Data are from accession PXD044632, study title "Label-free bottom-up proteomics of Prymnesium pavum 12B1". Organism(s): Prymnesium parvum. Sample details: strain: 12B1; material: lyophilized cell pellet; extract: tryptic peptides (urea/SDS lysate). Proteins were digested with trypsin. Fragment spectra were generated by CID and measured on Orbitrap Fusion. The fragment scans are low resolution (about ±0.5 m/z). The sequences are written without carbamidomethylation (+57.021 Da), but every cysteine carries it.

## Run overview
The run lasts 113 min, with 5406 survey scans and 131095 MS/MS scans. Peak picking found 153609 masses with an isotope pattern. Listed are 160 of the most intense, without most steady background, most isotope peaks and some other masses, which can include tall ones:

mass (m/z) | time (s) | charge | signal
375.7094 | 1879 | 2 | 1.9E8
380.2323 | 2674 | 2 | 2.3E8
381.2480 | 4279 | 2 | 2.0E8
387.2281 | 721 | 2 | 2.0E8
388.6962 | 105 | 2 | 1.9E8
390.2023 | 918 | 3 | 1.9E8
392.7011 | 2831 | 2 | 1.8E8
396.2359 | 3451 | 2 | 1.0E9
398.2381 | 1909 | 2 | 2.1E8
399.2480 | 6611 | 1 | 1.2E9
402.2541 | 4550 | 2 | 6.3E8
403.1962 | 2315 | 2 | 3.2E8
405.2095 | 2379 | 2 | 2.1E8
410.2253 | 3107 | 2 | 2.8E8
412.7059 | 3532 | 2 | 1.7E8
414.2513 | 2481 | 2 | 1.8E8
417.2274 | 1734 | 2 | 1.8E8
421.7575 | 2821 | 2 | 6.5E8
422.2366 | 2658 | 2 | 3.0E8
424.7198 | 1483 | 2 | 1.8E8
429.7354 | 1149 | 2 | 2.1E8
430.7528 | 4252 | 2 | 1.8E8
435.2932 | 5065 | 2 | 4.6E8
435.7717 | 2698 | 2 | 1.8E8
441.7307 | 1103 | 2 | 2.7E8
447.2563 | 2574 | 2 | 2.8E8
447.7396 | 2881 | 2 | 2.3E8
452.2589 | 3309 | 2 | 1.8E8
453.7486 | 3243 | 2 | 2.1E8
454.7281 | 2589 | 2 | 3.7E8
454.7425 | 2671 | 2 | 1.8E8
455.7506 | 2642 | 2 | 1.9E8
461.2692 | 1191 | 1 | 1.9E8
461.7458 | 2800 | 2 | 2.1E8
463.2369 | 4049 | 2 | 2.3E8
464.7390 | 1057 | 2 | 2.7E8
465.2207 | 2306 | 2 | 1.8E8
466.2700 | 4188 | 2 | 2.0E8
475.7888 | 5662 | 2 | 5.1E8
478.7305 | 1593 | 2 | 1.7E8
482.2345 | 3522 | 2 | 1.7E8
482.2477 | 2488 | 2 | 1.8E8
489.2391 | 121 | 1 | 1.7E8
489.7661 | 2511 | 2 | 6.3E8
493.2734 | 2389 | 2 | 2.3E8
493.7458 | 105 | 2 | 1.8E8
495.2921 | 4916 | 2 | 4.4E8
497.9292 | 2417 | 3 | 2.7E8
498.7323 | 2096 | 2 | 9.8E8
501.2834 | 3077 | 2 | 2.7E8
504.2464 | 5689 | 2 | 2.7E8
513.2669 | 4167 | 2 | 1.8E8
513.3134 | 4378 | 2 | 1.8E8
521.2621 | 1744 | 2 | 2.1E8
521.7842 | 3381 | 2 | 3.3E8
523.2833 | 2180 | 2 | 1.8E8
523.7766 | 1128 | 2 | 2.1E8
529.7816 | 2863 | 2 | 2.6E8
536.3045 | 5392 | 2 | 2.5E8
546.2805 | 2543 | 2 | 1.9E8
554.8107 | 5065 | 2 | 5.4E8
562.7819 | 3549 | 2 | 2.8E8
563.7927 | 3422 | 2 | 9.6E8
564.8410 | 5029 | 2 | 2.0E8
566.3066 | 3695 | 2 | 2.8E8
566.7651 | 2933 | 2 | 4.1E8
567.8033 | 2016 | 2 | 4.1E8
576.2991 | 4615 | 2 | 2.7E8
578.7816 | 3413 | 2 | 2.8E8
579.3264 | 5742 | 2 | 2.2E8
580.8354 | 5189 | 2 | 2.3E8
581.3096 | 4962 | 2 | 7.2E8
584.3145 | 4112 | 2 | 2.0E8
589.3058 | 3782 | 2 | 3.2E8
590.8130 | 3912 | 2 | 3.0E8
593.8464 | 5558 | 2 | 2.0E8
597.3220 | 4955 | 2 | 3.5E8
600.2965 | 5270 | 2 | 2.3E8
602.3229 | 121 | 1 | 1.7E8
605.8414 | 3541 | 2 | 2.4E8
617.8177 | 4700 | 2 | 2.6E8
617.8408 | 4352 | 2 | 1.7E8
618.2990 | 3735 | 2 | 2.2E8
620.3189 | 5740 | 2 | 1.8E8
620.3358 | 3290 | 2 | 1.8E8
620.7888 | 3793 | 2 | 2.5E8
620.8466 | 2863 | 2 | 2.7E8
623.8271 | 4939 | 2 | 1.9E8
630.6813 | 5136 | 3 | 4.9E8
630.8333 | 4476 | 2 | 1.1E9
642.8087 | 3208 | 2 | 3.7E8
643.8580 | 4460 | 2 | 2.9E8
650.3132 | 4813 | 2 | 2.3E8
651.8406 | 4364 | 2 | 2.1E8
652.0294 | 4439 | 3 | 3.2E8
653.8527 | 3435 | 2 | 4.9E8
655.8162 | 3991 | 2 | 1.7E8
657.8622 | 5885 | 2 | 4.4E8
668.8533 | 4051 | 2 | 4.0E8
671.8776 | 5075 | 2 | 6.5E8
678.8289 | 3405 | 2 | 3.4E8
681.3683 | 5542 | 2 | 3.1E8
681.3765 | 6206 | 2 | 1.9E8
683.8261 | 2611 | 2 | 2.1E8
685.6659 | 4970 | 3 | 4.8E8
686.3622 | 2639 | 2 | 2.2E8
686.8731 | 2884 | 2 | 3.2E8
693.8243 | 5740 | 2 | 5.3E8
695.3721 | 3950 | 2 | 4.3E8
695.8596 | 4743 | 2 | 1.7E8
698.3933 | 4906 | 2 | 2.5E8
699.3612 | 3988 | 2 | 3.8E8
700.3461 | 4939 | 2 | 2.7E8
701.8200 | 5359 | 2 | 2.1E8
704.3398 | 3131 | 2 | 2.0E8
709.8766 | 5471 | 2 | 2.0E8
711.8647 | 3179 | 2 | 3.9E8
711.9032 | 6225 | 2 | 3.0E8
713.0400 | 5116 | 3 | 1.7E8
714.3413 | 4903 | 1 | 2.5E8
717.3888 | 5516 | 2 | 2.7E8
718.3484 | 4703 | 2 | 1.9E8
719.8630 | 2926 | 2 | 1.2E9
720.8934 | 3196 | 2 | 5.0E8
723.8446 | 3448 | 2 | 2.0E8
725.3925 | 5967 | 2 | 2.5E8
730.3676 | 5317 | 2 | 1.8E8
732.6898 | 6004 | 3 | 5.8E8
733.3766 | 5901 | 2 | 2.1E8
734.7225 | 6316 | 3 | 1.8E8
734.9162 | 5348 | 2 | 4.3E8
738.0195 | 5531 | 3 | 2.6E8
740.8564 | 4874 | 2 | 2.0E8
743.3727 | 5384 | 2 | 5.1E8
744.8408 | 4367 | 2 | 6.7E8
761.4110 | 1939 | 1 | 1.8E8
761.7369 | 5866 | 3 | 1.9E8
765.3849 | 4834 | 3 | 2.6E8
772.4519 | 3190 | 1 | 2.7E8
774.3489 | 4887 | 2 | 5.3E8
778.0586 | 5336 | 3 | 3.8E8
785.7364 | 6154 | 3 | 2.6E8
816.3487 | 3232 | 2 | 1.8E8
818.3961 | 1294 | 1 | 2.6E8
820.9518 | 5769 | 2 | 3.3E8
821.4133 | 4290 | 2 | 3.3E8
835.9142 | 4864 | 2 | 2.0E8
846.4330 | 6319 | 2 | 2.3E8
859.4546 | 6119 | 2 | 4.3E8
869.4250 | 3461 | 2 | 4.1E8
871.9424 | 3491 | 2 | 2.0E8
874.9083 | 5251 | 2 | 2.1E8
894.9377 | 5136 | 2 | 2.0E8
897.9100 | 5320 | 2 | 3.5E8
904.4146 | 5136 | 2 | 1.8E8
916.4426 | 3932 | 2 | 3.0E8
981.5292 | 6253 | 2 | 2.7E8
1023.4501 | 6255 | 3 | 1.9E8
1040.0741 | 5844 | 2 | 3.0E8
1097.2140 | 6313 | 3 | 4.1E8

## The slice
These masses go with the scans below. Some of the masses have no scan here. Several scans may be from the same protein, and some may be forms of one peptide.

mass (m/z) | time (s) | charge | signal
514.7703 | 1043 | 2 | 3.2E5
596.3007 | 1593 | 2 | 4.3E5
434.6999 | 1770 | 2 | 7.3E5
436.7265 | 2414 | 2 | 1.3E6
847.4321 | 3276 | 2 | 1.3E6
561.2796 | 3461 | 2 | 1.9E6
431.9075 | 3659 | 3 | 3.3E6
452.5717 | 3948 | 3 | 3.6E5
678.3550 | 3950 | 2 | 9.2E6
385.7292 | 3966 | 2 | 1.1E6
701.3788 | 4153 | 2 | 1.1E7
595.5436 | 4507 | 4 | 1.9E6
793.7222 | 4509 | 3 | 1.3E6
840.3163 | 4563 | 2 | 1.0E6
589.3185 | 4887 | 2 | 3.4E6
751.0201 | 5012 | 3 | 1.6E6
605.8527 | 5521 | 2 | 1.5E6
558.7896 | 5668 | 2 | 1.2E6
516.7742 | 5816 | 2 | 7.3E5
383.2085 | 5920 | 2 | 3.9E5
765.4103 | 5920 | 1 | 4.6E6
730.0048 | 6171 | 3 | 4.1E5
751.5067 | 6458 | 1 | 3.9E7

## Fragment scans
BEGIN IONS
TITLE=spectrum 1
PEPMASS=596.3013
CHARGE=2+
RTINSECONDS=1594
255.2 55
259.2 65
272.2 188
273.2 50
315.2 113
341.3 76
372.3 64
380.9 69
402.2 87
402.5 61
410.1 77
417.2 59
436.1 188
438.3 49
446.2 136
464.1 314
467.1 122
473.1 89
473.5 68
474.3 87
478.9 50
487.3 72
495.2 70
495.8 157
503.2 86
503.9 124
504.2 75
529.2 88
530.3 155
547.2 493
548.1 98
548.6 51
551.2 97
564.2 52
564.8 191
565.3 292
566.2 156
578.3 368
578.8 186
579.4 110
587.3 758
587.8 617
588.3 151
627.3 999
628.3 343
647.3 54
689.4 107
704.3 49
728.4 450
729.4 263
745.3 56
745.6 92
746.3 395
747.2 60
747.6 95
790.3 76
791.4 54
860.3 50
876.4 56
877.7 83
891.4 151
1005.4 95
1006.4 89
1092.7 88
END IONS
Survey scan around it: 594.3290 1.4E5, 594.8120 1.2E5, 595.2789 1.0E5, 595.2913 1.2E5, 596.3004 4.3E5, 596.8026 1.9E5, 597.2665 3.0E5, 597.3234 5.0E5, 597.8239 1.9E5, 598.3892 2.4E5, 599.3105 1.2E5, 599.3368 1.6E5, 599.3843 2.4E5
Peak assignments:
| m/z | ion |
|---|---|
| 315.2 | y3 |
| 402.2 | y4 |
| 473.1 | y5 |
| 530.3 | y6 |
| 627.3 | y7 |
| 728.4 | y8 |
| 891.4 | y9 |
| 1005.4 | y10 |
| 503.2 | y10++ |
| 464.1 | b4 |
| 565.3 | b5 |
| 790.3 | b8 |
| 446.2 | b4-H2O |
| 436.1 | a4 |
| 547.2 | b5-H2O or y11++ |
| 587.3 | precursor-H2O++ |
| 628.3 | y7 M+1 |
| 729.4 | y8 M+1 |
Suggested sequence: VSNYTPGASPAK - 99%
From: Uncharacterized protein (AB1Y20_007801, A0AB34IUW3)

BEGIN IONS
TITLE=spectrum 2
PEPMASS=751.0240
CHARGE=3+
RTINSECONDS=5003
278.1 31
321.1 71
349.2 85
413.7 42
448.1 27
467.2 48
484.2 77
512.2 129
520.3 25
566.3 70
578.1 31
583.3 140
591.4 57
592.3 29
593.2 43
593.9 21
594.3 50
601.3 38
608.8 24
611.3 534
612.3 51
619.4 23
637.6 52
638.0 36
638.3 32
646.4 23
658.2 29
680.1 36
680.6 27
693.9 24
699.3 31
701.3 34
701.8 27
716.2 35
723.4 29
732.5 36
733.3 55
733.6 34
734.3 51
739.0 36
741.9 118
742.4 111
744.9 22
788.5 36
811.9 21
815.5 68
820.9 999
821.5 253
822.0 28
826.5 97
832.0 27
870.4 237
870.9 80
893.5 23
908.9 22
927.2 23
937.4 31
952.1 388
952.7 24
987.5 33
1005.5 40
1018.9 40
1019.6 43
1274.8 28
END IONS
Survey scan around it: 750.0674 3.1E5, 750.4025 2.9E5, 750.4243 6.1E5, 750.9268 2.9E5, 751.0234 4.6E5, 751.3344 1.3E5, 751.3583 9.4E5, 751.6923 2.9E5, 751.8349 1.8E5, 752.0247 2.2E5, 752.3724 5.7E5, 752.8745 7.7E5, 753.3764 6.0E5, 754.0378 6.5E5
Peak assignments:
| m/z | ion |
|---|---|
| 601.3 | y5 |
| 826.5 | y7 |
| 413.7 | y7++ |
| 820.9 | y14++ |
| 870.4 | y15++ |
| 952.1 | y16++ |
| 987.5 | y17++ |
| 278.1 | b3 |
| 349.2 | b4 |
| 512.2 | b5 |
| 611.3 | b6 |
| 821.5 | b8 |
| 583.3 | y5-H2O or a6 |
| 612.3 | b6 M+1 |
Suggested sequence: YGGAYVPIDLCTDPKPDVDR - 90%
From: Ubiquinol-cytochrome C reductase hinge domain-containing protein (AB1Y20_020335, A0AB34JTB6)

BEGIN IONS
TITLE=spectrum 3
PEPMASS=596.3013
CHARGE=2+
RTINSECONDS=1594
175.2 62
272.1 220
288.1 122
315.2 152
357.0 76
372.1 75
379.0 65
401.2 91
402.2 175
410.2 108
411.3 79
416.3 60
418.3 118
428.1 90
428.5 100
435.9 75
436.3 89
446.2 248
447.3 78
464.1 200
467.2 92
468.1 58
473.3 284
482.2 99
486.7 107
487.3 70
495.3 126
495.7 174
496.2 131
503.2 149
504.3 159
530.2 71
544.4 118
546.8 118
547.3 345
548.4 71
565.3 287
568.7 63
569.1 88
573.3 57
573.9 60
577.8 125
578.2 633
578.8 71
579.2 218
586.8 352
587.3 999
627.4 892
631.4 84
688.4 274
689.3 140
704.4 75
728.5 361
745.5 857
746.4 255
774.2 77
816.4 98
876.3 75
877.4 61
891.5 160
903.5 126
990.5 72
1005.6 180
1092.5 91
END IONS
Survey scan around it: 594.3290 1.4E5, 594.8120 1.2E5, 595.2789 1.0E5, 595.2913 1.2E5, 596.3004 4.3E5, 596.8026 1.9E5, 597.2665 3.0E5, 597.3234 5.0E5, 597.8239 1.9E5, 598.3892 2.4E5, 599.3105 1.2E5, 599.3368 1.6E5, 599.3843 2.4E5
The same precursor as scan 1 and at about the same time. Shared peaks include scan 1's y4, y5, y6, y7, y8, y9, y10 and y10++.
Peak assignments:
| m/z | ion |
|---|---|
| 315.2 | y3 |
| 402.2 | y4 |
| 473.3 | y5 |
| 530.2 | y6 |
| 627.4 | y7 |
| 728.5 | y8 |
| 891.5 | y9 |
| 1005.6 | y10 |
| 503.2 | y10++ |
| 1092.5 | y11 |
| 546.8 | y11++ |
| 464.1 | b4 |
| 565.3 | b5 |
| 877.4 | b9 |
| 436.3 | a4 |
| 446.2 | b4-H2O or y9++ |
| 587.3 | precursor-H2O++ |
Suggested sequence: VSNYTPGASPAK - 99%
From: Uncharacterized protein (AB1Y20_007801, A0AB34IUW3)

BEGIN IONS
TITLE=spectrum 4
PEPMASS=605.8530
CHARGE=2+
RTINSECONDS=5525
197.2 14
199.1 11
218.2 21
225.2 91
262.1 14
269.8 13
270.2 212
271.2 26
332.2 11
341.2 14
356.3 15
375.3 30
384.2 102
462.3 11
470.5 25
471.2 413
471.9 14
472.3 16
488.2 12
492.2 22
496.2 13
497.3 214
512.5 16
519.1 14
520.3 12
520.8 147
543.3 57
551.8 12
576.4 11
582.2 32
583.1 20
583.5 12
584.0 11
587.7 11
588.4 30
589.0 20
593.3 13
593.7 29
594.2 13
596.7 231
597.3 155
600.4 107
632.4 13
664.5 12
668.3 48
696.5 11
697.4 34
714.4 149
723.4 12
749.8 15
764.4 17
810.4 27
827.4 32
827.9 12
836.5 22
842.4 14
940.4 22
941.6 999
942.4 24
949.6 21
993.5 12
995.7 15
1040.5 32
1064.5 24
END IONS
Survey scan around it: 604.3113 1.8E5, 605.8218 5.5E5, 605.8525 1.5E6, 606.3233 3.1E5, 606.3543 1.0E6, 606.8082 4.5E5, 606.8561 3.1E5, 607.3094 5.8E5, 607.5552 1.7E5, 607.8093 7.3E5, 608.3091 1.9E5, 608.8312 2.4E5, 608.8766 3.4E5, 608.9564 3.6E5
Peak assignments:
| m/z | ion |
|---|---|
| 375.3 | y3 |
| 941.6 | y8 |
| 471.2 | y8++ |
| 1040.5 | y9 |
| 520.8 | y9++ |
| 270.2 | b3 |
| 836.5 | b8 |
| 949.6 | b9 |
| 1064.5 | b10 |
| 697.4 | y6-H2O |
| 827.4 | y7-NH3 |
| 596.7 | precursor-H2O++ |
Suggested sequence: GLVPENLLIDK - 99%
From: cAMP-dependent protein kinase (AB1Y20_004491, A0AB34IWM2)

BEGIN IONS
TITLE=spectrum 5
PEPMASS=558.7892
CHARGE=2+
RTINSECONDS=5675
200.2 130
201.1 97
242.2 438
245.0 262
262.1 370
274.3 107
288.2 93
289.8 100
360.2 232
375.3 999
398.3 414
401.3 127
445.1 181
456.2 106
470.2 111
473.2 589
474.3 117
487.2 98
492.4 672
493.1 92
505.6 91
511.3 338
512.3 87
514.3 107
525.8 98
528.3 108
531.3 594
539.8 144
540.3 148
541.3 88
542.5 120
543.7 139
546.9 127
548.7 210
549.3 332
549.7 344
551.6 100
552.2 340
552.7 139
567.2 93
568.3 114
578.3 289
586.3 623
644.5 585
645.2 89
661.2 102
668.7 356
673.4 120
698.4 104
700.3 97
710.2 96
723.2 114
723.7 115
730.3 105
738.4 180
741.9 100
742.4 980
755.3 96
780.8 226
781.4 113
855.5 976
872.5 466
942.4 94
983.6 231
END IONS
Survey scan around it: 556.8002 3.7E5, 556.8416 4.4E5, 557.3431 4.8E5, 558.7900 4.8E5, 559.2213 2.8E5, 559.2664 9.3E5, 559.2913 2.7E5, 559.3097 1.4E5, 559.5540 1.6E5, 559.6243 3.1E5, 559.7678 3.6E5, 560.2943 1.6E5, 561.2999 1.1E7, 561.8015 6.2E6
Peak assignments:
| m/z | ion |
|---|---|
| 262.1 | y2 |
| 375.3 | y3 |
| 474.3 | y4 |
| 531.3 | y5 |
| 644.5 | y6 |
| 872.5 | y8 |
| 245.0 | b2 |
| 360.2 | b3 |
| 473.2 | b4 |
| 586.3 | b5 |
| 742.4 | b7 |
| 855.5 | b8 |
| 983.6 | b9 |
| 514.3 | y5-NH3 |
| 568.3 | b5-H2O |
| 492.4 | b9++ or y9-H2O++ |
| 549.7 | precursor-H2O++ |
Suggested sequence: DEDILGVLKD - 99%
From: 10 kDa chaperonin (AB1Y20_008404, A0AB34IQD4)

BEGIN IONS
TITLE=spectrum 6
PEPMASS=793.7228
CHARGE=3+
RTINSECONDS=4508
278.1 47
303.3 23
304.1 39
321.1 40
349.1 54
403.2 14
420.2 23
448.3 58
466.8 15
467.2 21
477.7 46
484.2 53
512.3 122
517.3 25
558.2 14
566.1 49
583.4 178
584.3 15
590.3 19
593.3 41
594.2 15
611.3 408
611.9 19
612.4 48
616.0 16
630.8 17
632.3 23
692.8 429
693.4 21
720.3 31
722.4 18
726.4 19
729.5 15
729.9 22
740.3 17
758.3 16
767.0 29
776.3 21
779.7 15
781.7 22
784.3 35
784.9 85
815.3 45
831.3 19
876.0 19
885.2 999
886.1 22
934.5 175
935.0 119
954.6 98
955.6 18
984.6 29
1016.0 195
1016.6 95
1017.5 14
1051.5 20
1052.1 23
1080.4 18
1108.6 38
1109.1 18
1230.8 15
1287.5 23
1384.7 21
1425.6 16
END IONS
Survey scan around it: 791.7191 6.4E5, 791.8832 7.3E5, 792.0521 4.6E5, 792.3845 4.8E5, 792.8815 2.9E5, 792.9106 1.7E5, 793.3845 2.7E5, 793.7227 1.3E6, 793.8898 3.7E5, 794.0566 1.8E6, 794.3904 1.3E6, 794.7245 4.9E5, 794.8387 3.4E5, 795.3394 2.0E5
Against scan 2, the neutral mass is about 128.10 Da heavier. Recurring here: that scan's b3, b4, b5 and b6. Shifted by that mass, divided by the ion's charge: scan 2's y7 to 954.6 (y8 here), y14++ to 885.2 (y15++ here), y15++ to 934.5 (y16++ here), y16++ to 1016.0 (y17++ here).
Peak assignments:
| m/z | ion |
|---|---|
| 303.3 | y2 |
| 517.3 | y4 |
| 632.3 | y5 |
| 954.6 | y8 |
| 885.2 | y15++ |
| 934.5 | y16++ |
| 1016.0 | y17++ |
| 278.1 | b3 |
| 349.1 | b4 |
| 512.3 | b5 |
| 611.3 | b6 |
| 593.3 | b6-H2O |
| 321.1 | a4 |
| 484.2 | a5 |
| 583.4 | a6 |
| 594.2 | b6-H2O M+1 |
| 955.6 | y8 M+1 |
Suggested sequence: YGGAYVPIDLCTDPKPDVDRK - 99%
From: Ubiquinol-cytochrome C reductase hinge domain-containing protein (AB1Y20_020335, A0AB34JTB6)

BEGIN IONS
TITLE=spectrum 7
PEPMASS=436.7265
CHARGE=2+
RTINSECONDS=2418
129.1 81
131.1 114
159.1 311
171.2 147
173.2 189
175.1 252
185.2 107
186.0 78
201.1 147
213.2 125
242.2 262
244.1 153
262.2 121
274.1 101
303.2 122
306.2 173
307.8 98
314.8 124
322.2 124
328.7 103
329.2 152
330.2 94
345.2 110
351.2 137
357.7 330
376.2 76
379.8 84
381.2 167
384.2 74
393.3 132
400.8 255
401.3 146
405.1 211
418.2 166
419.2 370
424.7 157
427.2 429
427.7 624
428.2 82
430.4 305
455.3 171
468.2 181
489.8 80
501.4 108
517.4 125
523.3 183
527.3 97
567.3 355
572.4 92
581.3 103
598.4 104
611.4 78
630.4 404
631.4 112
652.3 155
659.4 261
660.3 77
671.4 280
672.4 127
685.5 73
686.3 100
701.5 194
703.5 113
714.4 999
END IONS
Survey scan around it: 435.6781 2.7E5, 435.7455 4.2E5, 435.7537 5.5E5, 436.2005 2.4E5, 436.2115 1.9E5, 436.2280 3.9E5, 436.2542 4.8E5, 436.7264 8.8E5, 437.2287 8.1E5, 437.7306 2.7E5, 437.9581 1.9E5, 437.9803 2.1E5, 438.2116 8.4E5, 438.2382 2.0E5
Peak assignments:
| m/z | ion |
|---|---|
| 381.2 | y3 |
| 468.2 | y4 |
| 567.3 | y5 |
| 714.4 | y6 |
| 357.7 | y6++ |
| 393.3 | y7++ |
| 159.1 | b2 |
| 306.2 | b3 |
| 405.1 | b4 |
| 129.1 | y1-H2O |
| 201.1 | y2-NH3 |
| 384.2 | y7-H2O++ |
| 131.1 | a2 |
| 427.7 | precursor-H2O++ |
Suggested sequence: SAFVSYAK - 98%
From: Uncharacterized protein (AB1Y20_013095, A0AB34IKP0)

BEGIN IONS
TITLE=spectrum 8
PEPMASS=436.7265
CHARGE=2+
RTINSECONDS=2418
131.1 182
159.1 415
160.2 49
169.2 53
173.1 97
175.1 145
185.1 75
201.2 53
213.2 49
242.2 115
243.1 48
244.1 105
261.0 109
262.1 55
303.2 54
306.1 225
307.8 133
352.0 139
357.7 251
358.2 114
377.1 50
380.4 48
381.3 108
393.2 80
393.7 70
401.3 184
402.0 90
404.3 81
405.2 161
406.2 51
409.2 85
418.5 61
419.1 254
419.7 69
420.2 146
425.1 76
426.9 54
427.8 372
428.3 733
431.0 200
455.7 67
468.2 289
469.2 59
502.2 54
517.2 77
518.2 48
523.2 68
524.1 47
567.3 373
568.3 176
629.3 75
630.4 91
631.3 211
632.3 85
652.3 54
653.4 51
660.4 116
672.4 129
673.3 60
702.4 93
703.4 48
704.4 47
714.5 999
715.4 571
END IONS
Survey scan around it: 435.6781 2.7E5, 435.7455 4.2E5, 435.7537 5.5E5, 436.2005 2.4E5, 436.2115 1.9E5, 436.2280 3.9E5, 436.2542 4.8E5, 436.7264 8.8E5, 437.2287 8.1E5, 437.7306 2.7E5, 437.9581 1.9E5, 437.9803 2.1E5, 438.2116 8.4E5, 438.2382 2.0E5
Same precursor as scan 7 and at about the same time. Recurring here: scan 7's b3, b4, y3, y4, y5, y6, y6++ and y7++.
Peak assignments:
| m/z | ion |
|---|---|
| 381.3 | y3 |
| 468.2 | y4 |
| 567.3 | y5 |
| 714.5 | y6 |
| 357.7 | y6++ |
| 393.2 | y7++ |
| 159.1 | b2 |
| 306.1 | b3 |
| 405.2 | b4 |
| 201.2 | y2-NH3 |
| 131.1 | a2 |
| 427.8 | precursor-H2O++ |
| 406.2 | b4 M+1 |
| 469.2 | y4 M+1 |
| 568.3 | y5 M+1 |
| 715.4 | y6 M+1 |
Suggested sequence: SAFVSYAK - 98%
From: Uncharacterized protein (AB1Y20_013095, A0AB34IKP0)

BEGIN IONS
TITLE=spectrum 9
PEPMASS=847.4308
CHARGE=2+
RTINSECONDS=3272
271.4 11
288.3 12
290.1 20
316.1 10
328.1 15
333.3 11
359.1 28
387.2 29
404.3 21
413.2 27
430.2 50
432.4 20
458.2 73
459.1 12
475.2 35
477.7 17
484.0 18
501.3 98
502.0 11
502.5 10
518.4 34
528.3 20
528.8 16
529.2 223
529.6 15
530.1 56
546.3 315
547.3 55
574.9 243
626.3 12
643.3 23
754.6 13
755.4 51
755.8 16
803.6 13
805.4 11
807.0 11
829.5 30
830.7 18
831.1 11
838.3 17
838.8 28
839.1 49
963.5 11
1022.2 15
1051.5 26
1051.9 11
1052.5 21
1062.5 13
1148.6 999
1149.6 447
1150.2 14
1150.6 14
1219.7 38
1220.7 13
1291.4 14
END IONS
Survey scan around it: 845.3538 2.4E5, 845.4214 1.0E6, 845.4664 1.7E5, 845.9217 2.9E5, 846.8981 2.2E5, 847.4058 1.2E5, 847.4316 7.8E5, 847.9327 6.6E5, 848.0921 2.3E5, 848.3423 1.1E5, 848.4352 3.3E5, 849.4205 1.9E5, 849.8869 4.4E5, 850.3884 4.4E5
Peak assignments:
| m/z | ion |
|---|---|
| 1051.5 | y10 |
| 1148.6 | y11 |
| 574.9 | y11++ |
| 1219.7 | y12 |
| 755.4 | y15++ |
| 404.3 | b4 |
| 475.2 | b5 |
| 546.3 | b6 |
| 643.3 | b7 |
| 387.2 | b4-NH3 |
| 458.2 | b5-NH3 |
| 528.3 | b6-H2O |
| 529.2 | b6-NH3 |
| 459.1 | b5-NH3 M+1 |
| 547.3 | b6 M+1 |
| 1149.6 | y11 M+1 |
| 1220.7 | y12 M+1 |
Suggested sequence: NAFAAAPPPPPQTASTR - 90%
From: Vesicle transport protein (AB1Y20_009637, A0AB34K6G8)

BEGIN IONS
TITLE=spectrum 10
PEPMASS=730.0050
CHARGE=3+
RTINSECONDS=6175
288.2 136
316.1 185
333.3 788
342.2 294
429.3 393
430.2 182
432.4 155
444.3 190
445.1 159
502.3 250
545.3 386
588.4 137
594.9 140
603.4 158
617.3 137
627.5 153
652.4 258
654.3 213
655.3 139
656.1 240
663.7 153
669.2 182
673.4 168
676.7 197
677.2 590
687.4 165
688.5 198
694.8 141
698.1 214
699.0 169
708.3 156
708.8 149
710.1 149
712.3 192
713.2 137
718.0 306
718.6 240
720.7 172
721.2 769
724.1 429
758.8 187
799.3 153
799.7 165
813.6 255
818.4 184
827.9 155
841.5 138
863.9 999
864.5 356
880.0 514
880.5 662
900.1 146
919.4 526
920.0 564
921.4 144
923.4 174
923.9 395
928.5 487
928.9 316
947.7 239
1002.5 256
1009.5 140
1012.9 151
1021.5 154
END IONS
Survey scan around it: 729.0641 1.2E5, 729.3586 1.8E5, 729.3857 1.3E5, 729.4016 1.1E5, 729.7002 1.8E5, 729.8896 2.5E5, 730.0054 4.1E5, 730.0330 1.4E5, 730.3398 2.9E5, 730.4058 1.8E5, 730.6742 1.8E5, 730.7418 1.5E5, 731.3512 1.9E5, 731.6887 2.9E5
Peak assignments:
| m/z | ion |
|---|---|
| 333.3 | y2 |
| 545.3 | y4 |
| 677.2 | y11++ |
| 863.9 | y14++ |
| 444.3 | b4-H2O |
| 818.4 | b7-NH3 |
| 928.5 | y15++ or b16++ |
| 1021.5 | b17++ or y17-H2O++ |
| 724.1 | precursor-H2O+++ |
Suggested sequence: QGFEPIYTMIDNPHPDWK - 90%
From: DUF1995 domain-containing protein (AB1Y20_016893, A0AB34ID69)

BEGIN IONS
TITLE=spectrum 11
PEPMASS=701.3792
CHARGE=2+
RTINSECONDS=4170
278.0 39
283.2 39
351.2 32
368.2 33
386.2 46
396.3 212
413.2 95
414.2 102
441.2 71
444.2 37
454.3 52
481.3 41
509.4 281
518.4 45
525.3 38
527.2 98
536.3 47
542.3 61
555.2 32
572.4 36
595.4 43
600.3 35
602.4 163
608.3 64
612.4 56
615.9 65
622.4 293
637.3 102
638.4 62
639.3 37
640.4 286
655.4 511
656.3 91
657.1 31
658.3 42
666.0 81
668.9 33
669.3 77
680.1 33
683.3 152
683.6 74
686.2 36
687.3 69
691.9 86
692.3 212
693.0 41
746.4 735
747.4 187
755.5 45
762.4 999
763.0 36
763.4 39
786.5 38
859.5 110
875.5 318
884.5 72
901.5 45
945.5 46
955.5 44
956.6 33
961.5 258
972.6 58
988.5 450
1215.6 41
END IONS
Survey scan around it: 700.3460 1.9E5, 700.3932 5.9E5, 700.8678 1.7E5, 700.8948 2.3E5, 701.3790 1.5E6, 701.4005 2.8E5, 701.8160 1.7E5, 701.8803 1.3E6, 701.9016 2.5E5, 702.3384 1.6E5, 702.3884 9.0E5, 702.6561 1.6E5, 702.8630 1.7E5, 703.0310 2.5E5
Peak assignments:
| m/z | ion |
|---|---|
| 536.3 | y5 |
| 762.4 | y7 |
| 875.5 | y8 |
| 988.5 | y9 |
| 1215.6 | y12 |
| 608.3 | y12++ |
| 414.2 | b5 |
| 527.2 | b6 |
| 640.4 | b7 |
| 283.2 | b4-H2O |
| 396.3 | b5-H2O |
| 509.4 | b6-H2O |
| 622.4 | b7-H2O |
| 386.2 | a5 |
| 612.4 | a7 |
| 692.3 | precursor-H2O++ |
Suggested sequence: SVGGILLPESSQSK - 90%
From: 10 kDa chaperonin (AB1Y20_008404, A0AB34IQD4)

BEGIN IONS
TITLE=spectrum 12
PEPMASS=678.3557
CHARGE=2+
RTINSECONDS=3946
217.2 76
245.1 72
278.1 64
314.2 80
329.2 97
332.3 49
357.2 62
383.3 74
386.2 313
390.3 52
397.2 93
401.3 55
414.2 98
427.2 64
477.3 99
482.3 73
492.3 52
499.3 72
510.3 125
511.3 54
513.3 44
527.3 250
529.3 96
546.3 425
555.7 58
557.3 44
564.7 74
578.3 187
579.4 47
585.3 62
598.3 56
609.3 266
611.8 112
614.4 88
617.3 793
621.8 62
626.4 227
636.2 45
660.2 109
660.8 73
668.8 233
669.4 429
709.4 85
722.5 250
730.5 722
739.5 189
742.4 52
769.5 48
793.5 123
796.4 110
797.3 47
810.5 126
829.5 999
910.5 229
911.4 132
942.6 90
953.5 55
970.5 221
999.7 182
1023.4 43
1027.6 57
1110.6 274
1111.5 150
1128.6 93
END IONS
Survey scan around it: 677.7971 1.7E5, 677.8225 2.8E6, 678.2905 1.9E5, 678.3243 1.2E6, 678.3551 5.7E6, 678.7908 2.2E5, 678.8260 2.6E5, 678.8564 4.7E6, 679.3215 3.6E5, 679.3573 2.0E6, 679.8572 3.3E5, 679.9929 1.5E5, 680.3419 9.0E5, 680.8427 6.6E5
Peak assignments:
| m/z | ion |
|---|---|
| 386.2 | y4 |
| 546.3 | y5 |
| 617.3 | y6 |
| 730.5 | y7 |
| 829.5 | y8 |
| 942.6 | y9 |
| 999.7 | y10 |
| 1128.6 | y11 |
| 564.7 | y11++ |
| 621.8 | y12++ |
| 357.2 | b3 |
| 414.2 | b4 |
| 527.3 | b5 |
| 626.4 | b6 |
| 739.5 | b7 |
| 810.5 | b8 |
| 970.5 | b9 |
| 1027.6 | b10 |
| 529.3 | y5-NH3 |
| 1110.6 | y11-H2O |
| 397.2 | b4-NH3 |
| 510.3 | b5-NH3 |
| 609.3 | b6-NH3 |
| 722.5 | b7-NH3 |
| 793.5 | b8-NH3 |
| 953.5 | b9-NH3 |
| 499.3 | a5 |
| 329.2 | y3 or a3 |
| 669.4 | precursor-H2O++ |
| 511.3 | b5-NH3 M+1 |
Suggested sequence: LNEGIVIACGPGR - 99%
From: 10 kDa chaperonin (AB1Y20_008404, A0AB34IQD4)

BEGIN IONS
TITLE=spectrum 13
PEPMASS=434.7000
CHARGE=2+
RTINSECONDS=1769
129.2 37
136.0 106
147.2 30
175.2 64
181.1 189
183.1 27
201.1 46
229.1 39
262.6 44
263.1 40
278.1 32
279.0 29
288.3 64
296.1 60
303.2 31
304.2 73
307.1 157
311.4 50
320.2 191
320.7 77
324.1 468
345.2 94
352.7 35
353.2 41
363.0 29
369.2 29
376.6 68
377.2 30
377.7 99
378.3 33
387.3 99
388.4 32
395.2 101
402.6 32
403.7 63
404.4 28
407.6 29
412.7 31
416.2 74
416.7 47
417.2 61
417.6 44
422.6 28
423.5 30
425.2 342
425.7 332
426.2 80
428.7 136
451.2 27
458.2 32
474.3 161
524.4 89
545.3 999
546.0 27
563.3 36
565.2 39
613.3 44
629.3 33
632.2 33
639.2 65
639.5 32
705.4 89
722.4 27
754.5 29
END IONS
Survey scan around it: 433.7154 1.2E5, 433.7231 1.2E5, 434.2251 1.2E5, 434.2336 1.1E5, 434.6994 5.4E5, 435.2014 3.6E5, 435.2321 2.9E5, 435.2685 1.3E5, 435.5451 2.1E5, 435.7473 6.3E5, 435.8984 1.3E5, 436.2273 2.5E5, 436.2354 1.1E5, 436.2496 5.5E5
Peak assignments:
| m/z | ion |
|---|---|
| 175.2 | y1 |
| 288.3 | y2 |
| 345.2 | y3 |
| 474.3 | y4 |
| 545.3 | y5 |
| 705.4 | y6 |
| 324.1 | b2 |
| 395.2 | b3 |
| 524.4 | b4 |
| 307.1 | b2-NH3 |
| 377.2 | b3-H2O |
| 563.3 | b5-H2O |
| 296.1 | a2 |
| 425.2 | precursor-H2O++ |
Suggested sequence: YCAEGLR - 99%
From: Serine aminopeptidase S33 domain-containing protein (AB1Y20_000617, A0AB34K8M8)

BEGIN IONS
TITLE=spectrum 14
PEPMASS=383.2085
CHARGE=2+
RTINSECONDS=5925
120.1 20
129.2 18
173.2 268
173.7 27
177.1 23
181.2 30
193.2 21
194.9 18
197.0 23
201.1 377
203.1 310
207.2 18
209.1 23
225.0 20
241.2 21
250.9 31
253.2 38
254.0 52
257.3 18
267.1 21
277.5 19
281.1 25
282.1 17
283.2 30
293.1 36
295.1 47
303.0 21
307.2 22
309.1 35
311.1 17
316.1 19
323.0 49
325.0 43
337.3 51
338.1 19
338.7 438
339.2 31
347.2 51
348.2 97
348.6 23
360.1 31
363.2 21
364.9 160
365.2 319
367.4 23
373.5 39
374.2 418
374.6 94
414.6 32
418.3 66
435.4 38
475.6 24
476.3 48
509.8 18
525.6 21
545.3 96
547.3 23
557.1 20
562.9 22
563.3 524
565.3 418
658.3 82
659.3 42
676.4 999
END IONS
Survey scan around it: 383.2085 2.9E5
Peak assignments:
| m/z | ion |
|---|---|
| 203.1 | y2 |
| 418.3 | y4 |
| 565.3 | y5 |
| 201.1 | b2 |
| 348.2 | b3 |
| 435.4 | b4 |
| 563.3 | b5 |
| 676.4 | b6 |
| 547.3 | y5-H2O |
| 545.3 | b5-H2O |
| 658.3 | b6-H2O |
| 173.2 | a2 |
| 374.2 | precursor-H2O++ |
| 120.1 | imm F |
Suggested sequence: SLFSQLA - 99%
From: Ubiquinol-cytochrome C reductase hinge domain-containing protein (AB1Y20_020335, A0AB34JTB6)

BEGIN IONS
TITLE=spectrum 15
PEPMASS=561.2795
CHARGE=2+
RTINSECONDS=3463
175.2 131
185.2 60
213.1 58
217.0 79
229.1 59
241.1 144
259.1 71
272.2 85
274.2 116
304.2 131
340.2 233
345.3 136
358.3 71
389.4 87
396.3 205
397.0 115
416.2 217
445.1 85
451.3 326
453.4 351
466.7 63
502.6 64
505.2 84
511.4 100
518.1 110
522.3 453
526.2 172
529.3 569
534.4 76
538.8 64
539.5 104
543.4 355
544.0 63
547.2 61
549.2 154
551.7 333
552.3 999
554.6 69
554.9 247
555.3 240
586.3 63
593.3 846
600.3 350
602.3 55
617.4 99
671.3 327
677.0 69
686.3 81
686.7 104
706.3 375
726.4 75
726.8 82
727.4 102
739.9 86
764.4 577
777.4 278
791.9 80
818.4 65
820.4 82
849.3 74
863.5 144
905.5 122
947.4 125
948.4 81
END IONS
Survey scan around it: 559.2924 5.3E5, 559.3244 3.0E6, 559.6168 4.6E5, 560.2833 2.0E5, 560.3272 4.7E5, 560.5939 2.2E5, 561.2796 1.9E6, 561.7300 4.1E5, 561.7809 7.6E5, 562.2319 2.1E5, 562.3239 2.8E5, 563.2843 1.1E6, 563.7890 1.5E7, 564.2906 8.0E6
Peak assignments:
| m/z | ion |
|---|---|
| 175.2 | y1 |
| 304.2 | y2 |
| 451.3 | y3 |
| 522.3 | y4 |
| 593.3 | y5 |
| 706.3 | y6 |
| 777.4 | y7 |
| 389.4 | y7++ |
| 905.5 | y8 |
| 453.4 | y8++ |
| 217.0 | b2 |
| 345.3 | b3 |
| 416.2 | b4 |
| 529.3 | b5 |
| 600.3 | b6 |
| 671.3 | b7 |
| 818.4 | b8 |
| 947.4 | b9 |
| 552.3 | precursor-H2O++ |
| 948.4 | b9 M+1 |
Suggested sequence: SEQAIAAFER - 99%
From: Uncharacterized protein (AB1Y20_022163, A0AB34JH58)

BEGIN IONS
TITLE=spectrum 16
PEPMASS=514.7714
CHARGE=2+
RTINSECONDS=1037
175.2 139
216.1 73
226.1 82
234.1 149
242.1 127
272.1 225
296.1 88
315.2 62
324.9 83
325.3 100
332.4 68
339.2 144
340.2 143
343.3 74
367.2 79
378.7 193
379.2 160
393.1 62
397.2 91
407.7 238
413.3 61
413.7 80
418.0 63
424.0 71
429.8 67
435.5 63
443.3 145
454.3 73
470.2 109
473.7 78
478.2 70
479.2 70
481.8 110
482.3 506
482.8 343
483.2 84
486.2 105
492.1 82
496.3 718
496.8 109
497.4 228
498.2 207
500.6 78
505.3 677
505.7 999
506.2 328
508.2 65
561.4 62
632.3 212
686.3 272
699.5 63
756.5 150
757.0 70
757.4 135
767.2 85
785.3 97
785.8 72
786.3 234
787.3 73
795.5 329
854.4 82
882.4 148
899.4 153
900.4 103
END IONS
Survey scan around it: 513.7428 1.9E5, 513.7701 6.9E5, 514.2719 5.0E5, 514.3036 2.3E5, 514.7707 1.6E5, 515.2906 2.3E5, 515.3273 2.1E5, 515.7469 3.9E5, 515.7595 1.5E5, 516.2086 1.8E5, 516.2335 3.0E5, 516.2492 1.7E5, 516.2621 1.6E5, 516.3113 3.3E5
Peak assignments: none
Suggested sequence: unidentified

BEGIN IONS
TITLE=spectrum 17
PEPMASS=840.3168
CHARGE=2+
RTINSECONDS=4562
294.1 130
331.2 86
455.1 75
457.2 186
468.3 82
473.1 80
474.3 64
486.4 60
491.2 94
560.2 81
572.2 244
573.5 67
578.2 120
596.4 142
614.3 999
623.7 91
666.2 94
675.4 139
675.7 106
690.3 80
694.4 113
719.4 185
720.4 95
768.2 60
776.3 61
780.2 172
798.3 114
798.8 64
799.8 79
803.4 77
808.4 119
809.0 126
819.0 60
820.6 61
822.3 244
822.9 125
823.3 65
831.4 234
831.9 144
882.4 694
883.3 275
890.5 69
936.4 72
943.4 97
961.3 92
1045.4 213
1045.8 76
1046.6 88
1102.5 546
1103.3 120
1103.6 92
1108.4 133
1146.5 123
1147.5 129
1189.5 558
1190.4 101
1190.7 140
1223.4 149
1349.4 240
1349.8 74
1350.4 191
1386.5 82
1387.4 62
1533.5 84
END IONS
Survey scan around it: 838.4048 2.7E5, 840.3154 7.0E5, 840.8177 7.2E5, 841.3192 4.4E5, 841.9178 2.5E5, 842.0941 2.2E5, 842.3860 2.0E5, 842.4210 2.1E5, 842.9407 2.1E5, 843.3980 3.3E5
Peak assignments:
| m/z | ion |
|---|---|
| 294.1 | y2 |
| 457.2 | y3 |
| 572.2 | y4 |
| 719.4 | y5 |
| 882.4 | y6 |
| 1045.4 | y7 |
| 1102.5 | y8 |
| 1189.5 | y9 |
| 1349.4 | y10 |
| 675.4 | y10++ |
| 768.2 | y12++ |
| 331.2 | b4 |
| 491.2 | b5 |
| 578.2 | b6 |
| 798.3 | b8 |
| 961.3 | b9 |
| 1108.4 | b10 |
| 1223.4 | b11 |
| 1386.5 | b12 |
| 1533.5 | b13 |
| 473.1 | b5-H2O |
| 560.2 | b6-H2O |
| 780.2 | b8-H2O |
| 943.4 | b9-H2O |
| 831.4 | precursor-H2O++ |
| 720.4 | y5 M+1 |
| 883.3 | y6 M+1 |
| 1190.4 | y9 M+1 |
| 1387.4 | b12 M+1 |
Suggested sequence: GSGECSGYYM(+15.99)DYFK - 99%
From: Ubiquinol-cytochrome C reductase hinge domain-containing protein (AB1Y20_020335, A0AB34JTB6)

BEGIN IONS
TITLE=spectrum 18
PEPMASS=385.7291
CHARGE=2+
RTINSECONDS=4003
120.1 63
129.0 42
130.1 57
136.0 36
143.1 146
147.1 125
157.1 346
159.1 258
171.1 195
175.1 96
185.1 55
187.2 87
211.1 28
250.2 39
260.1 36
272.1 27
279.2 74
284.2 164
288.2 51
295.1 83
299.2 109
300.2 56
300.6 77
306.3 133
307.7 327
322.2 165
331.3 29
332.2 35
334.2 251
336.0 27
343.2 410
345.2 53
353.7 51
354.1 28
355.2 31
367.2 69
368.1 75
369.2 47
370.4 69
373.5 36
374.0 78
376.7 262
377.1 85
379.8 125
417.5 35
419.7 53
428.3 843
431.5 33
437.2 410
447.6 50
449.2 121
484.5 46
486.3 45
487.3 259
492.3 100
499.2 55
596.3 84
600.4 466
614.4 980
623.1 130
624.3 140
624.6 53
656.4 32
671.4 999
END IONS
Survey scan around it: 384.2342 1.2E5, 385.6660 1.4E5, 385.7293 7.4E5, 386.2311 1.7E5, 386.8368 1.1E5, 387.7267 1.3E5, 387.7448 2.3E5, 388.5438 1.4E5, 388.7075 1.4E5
Peak assignments: none
Suggested sequence: no peptide assigned

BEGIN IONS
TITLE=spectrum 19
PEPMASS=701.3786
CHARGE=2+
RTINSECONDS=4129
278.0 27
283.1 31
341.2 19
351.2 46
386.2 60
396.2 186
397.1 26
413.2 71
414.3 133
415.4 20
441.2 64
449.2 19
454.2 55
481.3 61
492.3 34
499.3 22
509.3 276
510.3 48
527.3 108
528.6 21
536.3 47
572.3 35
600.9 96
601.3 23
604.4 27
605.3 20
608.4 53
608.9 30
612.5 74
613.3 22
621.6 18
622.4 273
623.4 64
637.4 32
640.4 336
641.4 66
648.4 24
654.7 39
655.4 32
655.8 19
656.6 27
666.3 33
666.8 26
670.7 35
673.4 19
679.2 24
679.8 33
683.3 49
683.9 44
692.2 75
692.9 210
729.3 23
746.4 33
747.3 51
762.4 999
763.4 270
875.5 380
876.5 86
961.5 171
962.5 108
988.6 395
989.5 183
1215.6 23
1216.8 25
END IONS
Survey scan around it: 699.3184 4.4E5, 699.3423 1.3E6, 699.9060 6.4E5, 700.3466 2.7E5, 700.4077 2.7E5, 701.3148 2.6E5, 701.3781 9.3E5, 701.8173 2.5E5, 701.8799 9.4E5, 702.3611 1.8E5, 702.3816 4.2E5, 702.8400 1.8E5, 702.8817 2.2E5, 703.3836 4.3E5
Same precursor as scan 11. Shared peaks include that scan's b5, b6, b7, y5, y7, y8, y9 and y12++.
Peak assignments:
| m/z | ion |
|---|---|
| 449.2 | y4 |
| 536.3 | y5 |
| 762.4 | y7 |
| 875.5 | y8 |
| 988.6 | y9 |
| 608.4 | y12++ |
| 414.3 | b5 |
| 527.3 | b6 |
| 640.4 | b7 |
| 283.1 | b4-H2O |
| 396.2 | b5-H2O |
| 509.3 | b6-H2O |
| 622.4 | b7-H2O |
| 386.2 | a5 |
| 499.3 | a6 |
| 612.5 | a7 |
| 397.1 | b5-H2O M+1 |
| 415.4 | b5 M+1 |
| 623.4 | b7-H2O M+1 |
| 641.4 | b7 M+1 |
| 763.4 | y7 M+1 |
| 876.5 | y8 M+1 |
| 989.5 | y9 M+1 |
Suggested sequence: SVGGILLPESSQSK - 90%
From: 10 kDa chaperonin (AB1Y20_008404, A0AB34IQD4)

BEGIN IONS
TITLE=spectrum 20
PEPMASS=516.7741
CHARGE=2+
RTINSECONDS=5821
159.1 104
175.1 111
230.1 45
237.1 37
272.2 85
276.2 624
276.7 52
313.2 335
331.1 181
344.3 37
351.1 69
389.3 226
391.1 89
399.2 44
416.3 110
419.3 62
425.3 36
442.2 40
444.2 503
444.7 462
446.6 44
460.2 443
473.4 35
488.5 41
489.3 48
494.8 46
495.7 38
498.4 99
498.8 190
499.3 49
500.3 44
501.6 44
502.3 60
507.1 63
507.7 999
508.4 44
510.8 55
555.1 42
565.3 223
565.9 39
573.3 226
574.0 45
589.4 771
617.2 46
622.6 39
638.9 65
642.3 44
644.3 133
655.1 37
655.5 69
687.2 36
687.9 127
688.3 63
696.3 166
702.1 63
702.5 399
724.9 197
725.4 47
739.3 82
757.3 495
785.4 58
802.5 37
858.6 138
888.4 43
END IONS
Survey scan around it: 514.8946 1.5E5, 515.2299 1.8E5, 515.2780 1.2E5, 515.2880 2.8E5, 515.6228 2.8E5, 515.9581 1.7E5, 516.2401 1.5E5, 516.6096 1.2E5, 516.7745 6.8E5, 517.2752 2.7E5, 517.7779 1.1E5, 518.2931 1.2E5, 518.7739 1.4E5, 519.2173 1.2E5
Peak assignments:
| m/z | ion |
|---|---|
| 175.1 | y1 |
| 276.2 | y2 |
| 389.3 | y3 |
| 460.2 | y4 |
| 589.4 | y5 |
| 702.5 | y6 |
| 888.4 | y7 |
| 444.7 | y7++ |
| 331.1 | b3 |
| 444.2 | b4 |
| 573.3 | b5 |
| 644.3 | b6 |
| 757.3 | b7 |
| 858.6 | b8 |
| 442.2 | y4-H2O |
| 313.2 | b3-H2O |
| 507.7 | precursor-H2O++ |
| 159.1 | imm W |
Suggested sequence: GSWLEALTR - 99%
From: Serine aminopeptidase S33 domain-containing protein (AB1Y20_000617, A0AB34K8M8)

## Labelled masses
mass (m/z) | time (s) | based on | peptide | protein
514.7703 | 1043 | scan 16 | unassigned | -
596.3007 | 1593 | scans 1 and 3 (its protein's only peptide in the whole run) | VSNYTPGASPAK | Uncharacterized protein (A0AB34IUW3) (rests on one peptide)
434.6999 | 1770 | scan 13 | YCAEGLR | Serine aminopeptidase S33 domain-containing protein (A0AB34K8M8)
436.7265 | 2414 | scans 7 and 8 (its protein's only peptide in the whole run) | SAFVSYAK | Uncharacterized protein (A0AB34IKP0) (rests on one peptide)
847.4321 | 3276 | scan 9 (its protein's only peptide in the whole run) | NAFAAAPPPPPQTASTR | Vesicle transport protein (A0AB34K6G8) (rests on one peptide)
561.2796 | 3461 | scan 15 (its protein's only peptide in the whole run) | SEQAIAAFER | Uncharacterized protein (A0AB34JH58) (rests on one peptide)
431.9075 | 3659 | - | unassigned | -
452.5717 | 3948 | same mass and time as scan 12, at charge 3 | LNEGIVIACGPGR | 10 kDa chaperonin (A0AB34IQD4)
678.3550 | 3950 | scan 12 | LNEGIVIACGPGR | 10 kDa chaperonin (A0AB34IQD4)
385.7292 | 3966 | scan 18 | unassigned | -
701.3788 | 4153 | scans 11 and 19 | SVGGILLPESSQSK | 10 kDa chaperonin (A0AB34IQD4)
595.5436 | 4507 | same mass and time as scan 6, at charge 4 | YGGAYVPIDLCTDPKPDVDRK | Ubiquinol-cytochrome C reductase hinge domain-containing protein (A0AB34JTB6)
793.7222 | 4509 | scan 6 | YGGAYVPIDLCTDPKPDVDRK | Ubiquinol-cytochrome C reductase hinge domain-containing protein (A0AB34JTB6)
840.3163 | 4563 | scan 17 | GSGECSGYYM(+15.99)DYFK | Ubiquinol-cytochrome C reductase hinge domain-containing protein (A0AB34JTB6)
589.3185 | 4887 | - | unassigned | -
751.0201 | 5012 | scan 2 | YGGAYVPIDLCTDPKPDVDR | Ubiquinol-cytochrome C reductase hinge domain-containing protein (A0AB34JTB6)
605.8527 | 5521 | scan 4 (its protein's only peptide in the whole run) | GLVPENLLIDK | cAMP-dependent protein kinase (A0AB34IWM2) (rests on one peptide)
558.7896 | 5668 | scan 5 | DEDILGVLKD | 10 kDa chaperonin (A0AB34IQD4)
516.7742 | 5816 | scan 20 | GSWLEALTR | Serine aminopeptidase S33 domain-containing protein (A0AB34K8M8)
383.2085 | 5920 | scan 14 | SLFSQLA | Ubiquinol-cytochrome C reductase hinge domain-containing protein (A0AB34JTB6)
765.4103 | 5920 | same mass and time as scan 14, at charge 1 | SLFSQLA | Ubiquinol-cytochrome C reductase hinge domain-containing protein (A0AB34JTB6)
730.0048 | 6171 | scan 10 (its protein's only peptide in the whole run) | QGFEPIYTMIDNPHPDWK | DUF1995 domain-containing protein (A0AB34ID69) (rests on one peptide)
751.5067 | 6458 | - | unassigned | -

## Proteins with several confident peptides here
- Scans 2, 6, 14 and 17: 4 peptides of Ubiquinol-cytochrome C reductase hinge domain-containing protein (AB1Y20_020335, A0AB34JTB6). These scans cover residues 6-26, 49-62 and 71-77 of its 77 residues.
- Scans 5, 11, 12 and 19: 3 peptides of 10 kDa chaperonin (AB1Y20_008404, A0AB34IQD4). These scans cover residues 24-50 and 90-99 of its 99 residues.
- Scans 13 and 20: 2 peptides of Serine aminopeptidase S33 domain-containing protein (AB1Y20_000617, A0AB34K8M8). These scans cover residues 104-112 and 262-268 of its 349 residues.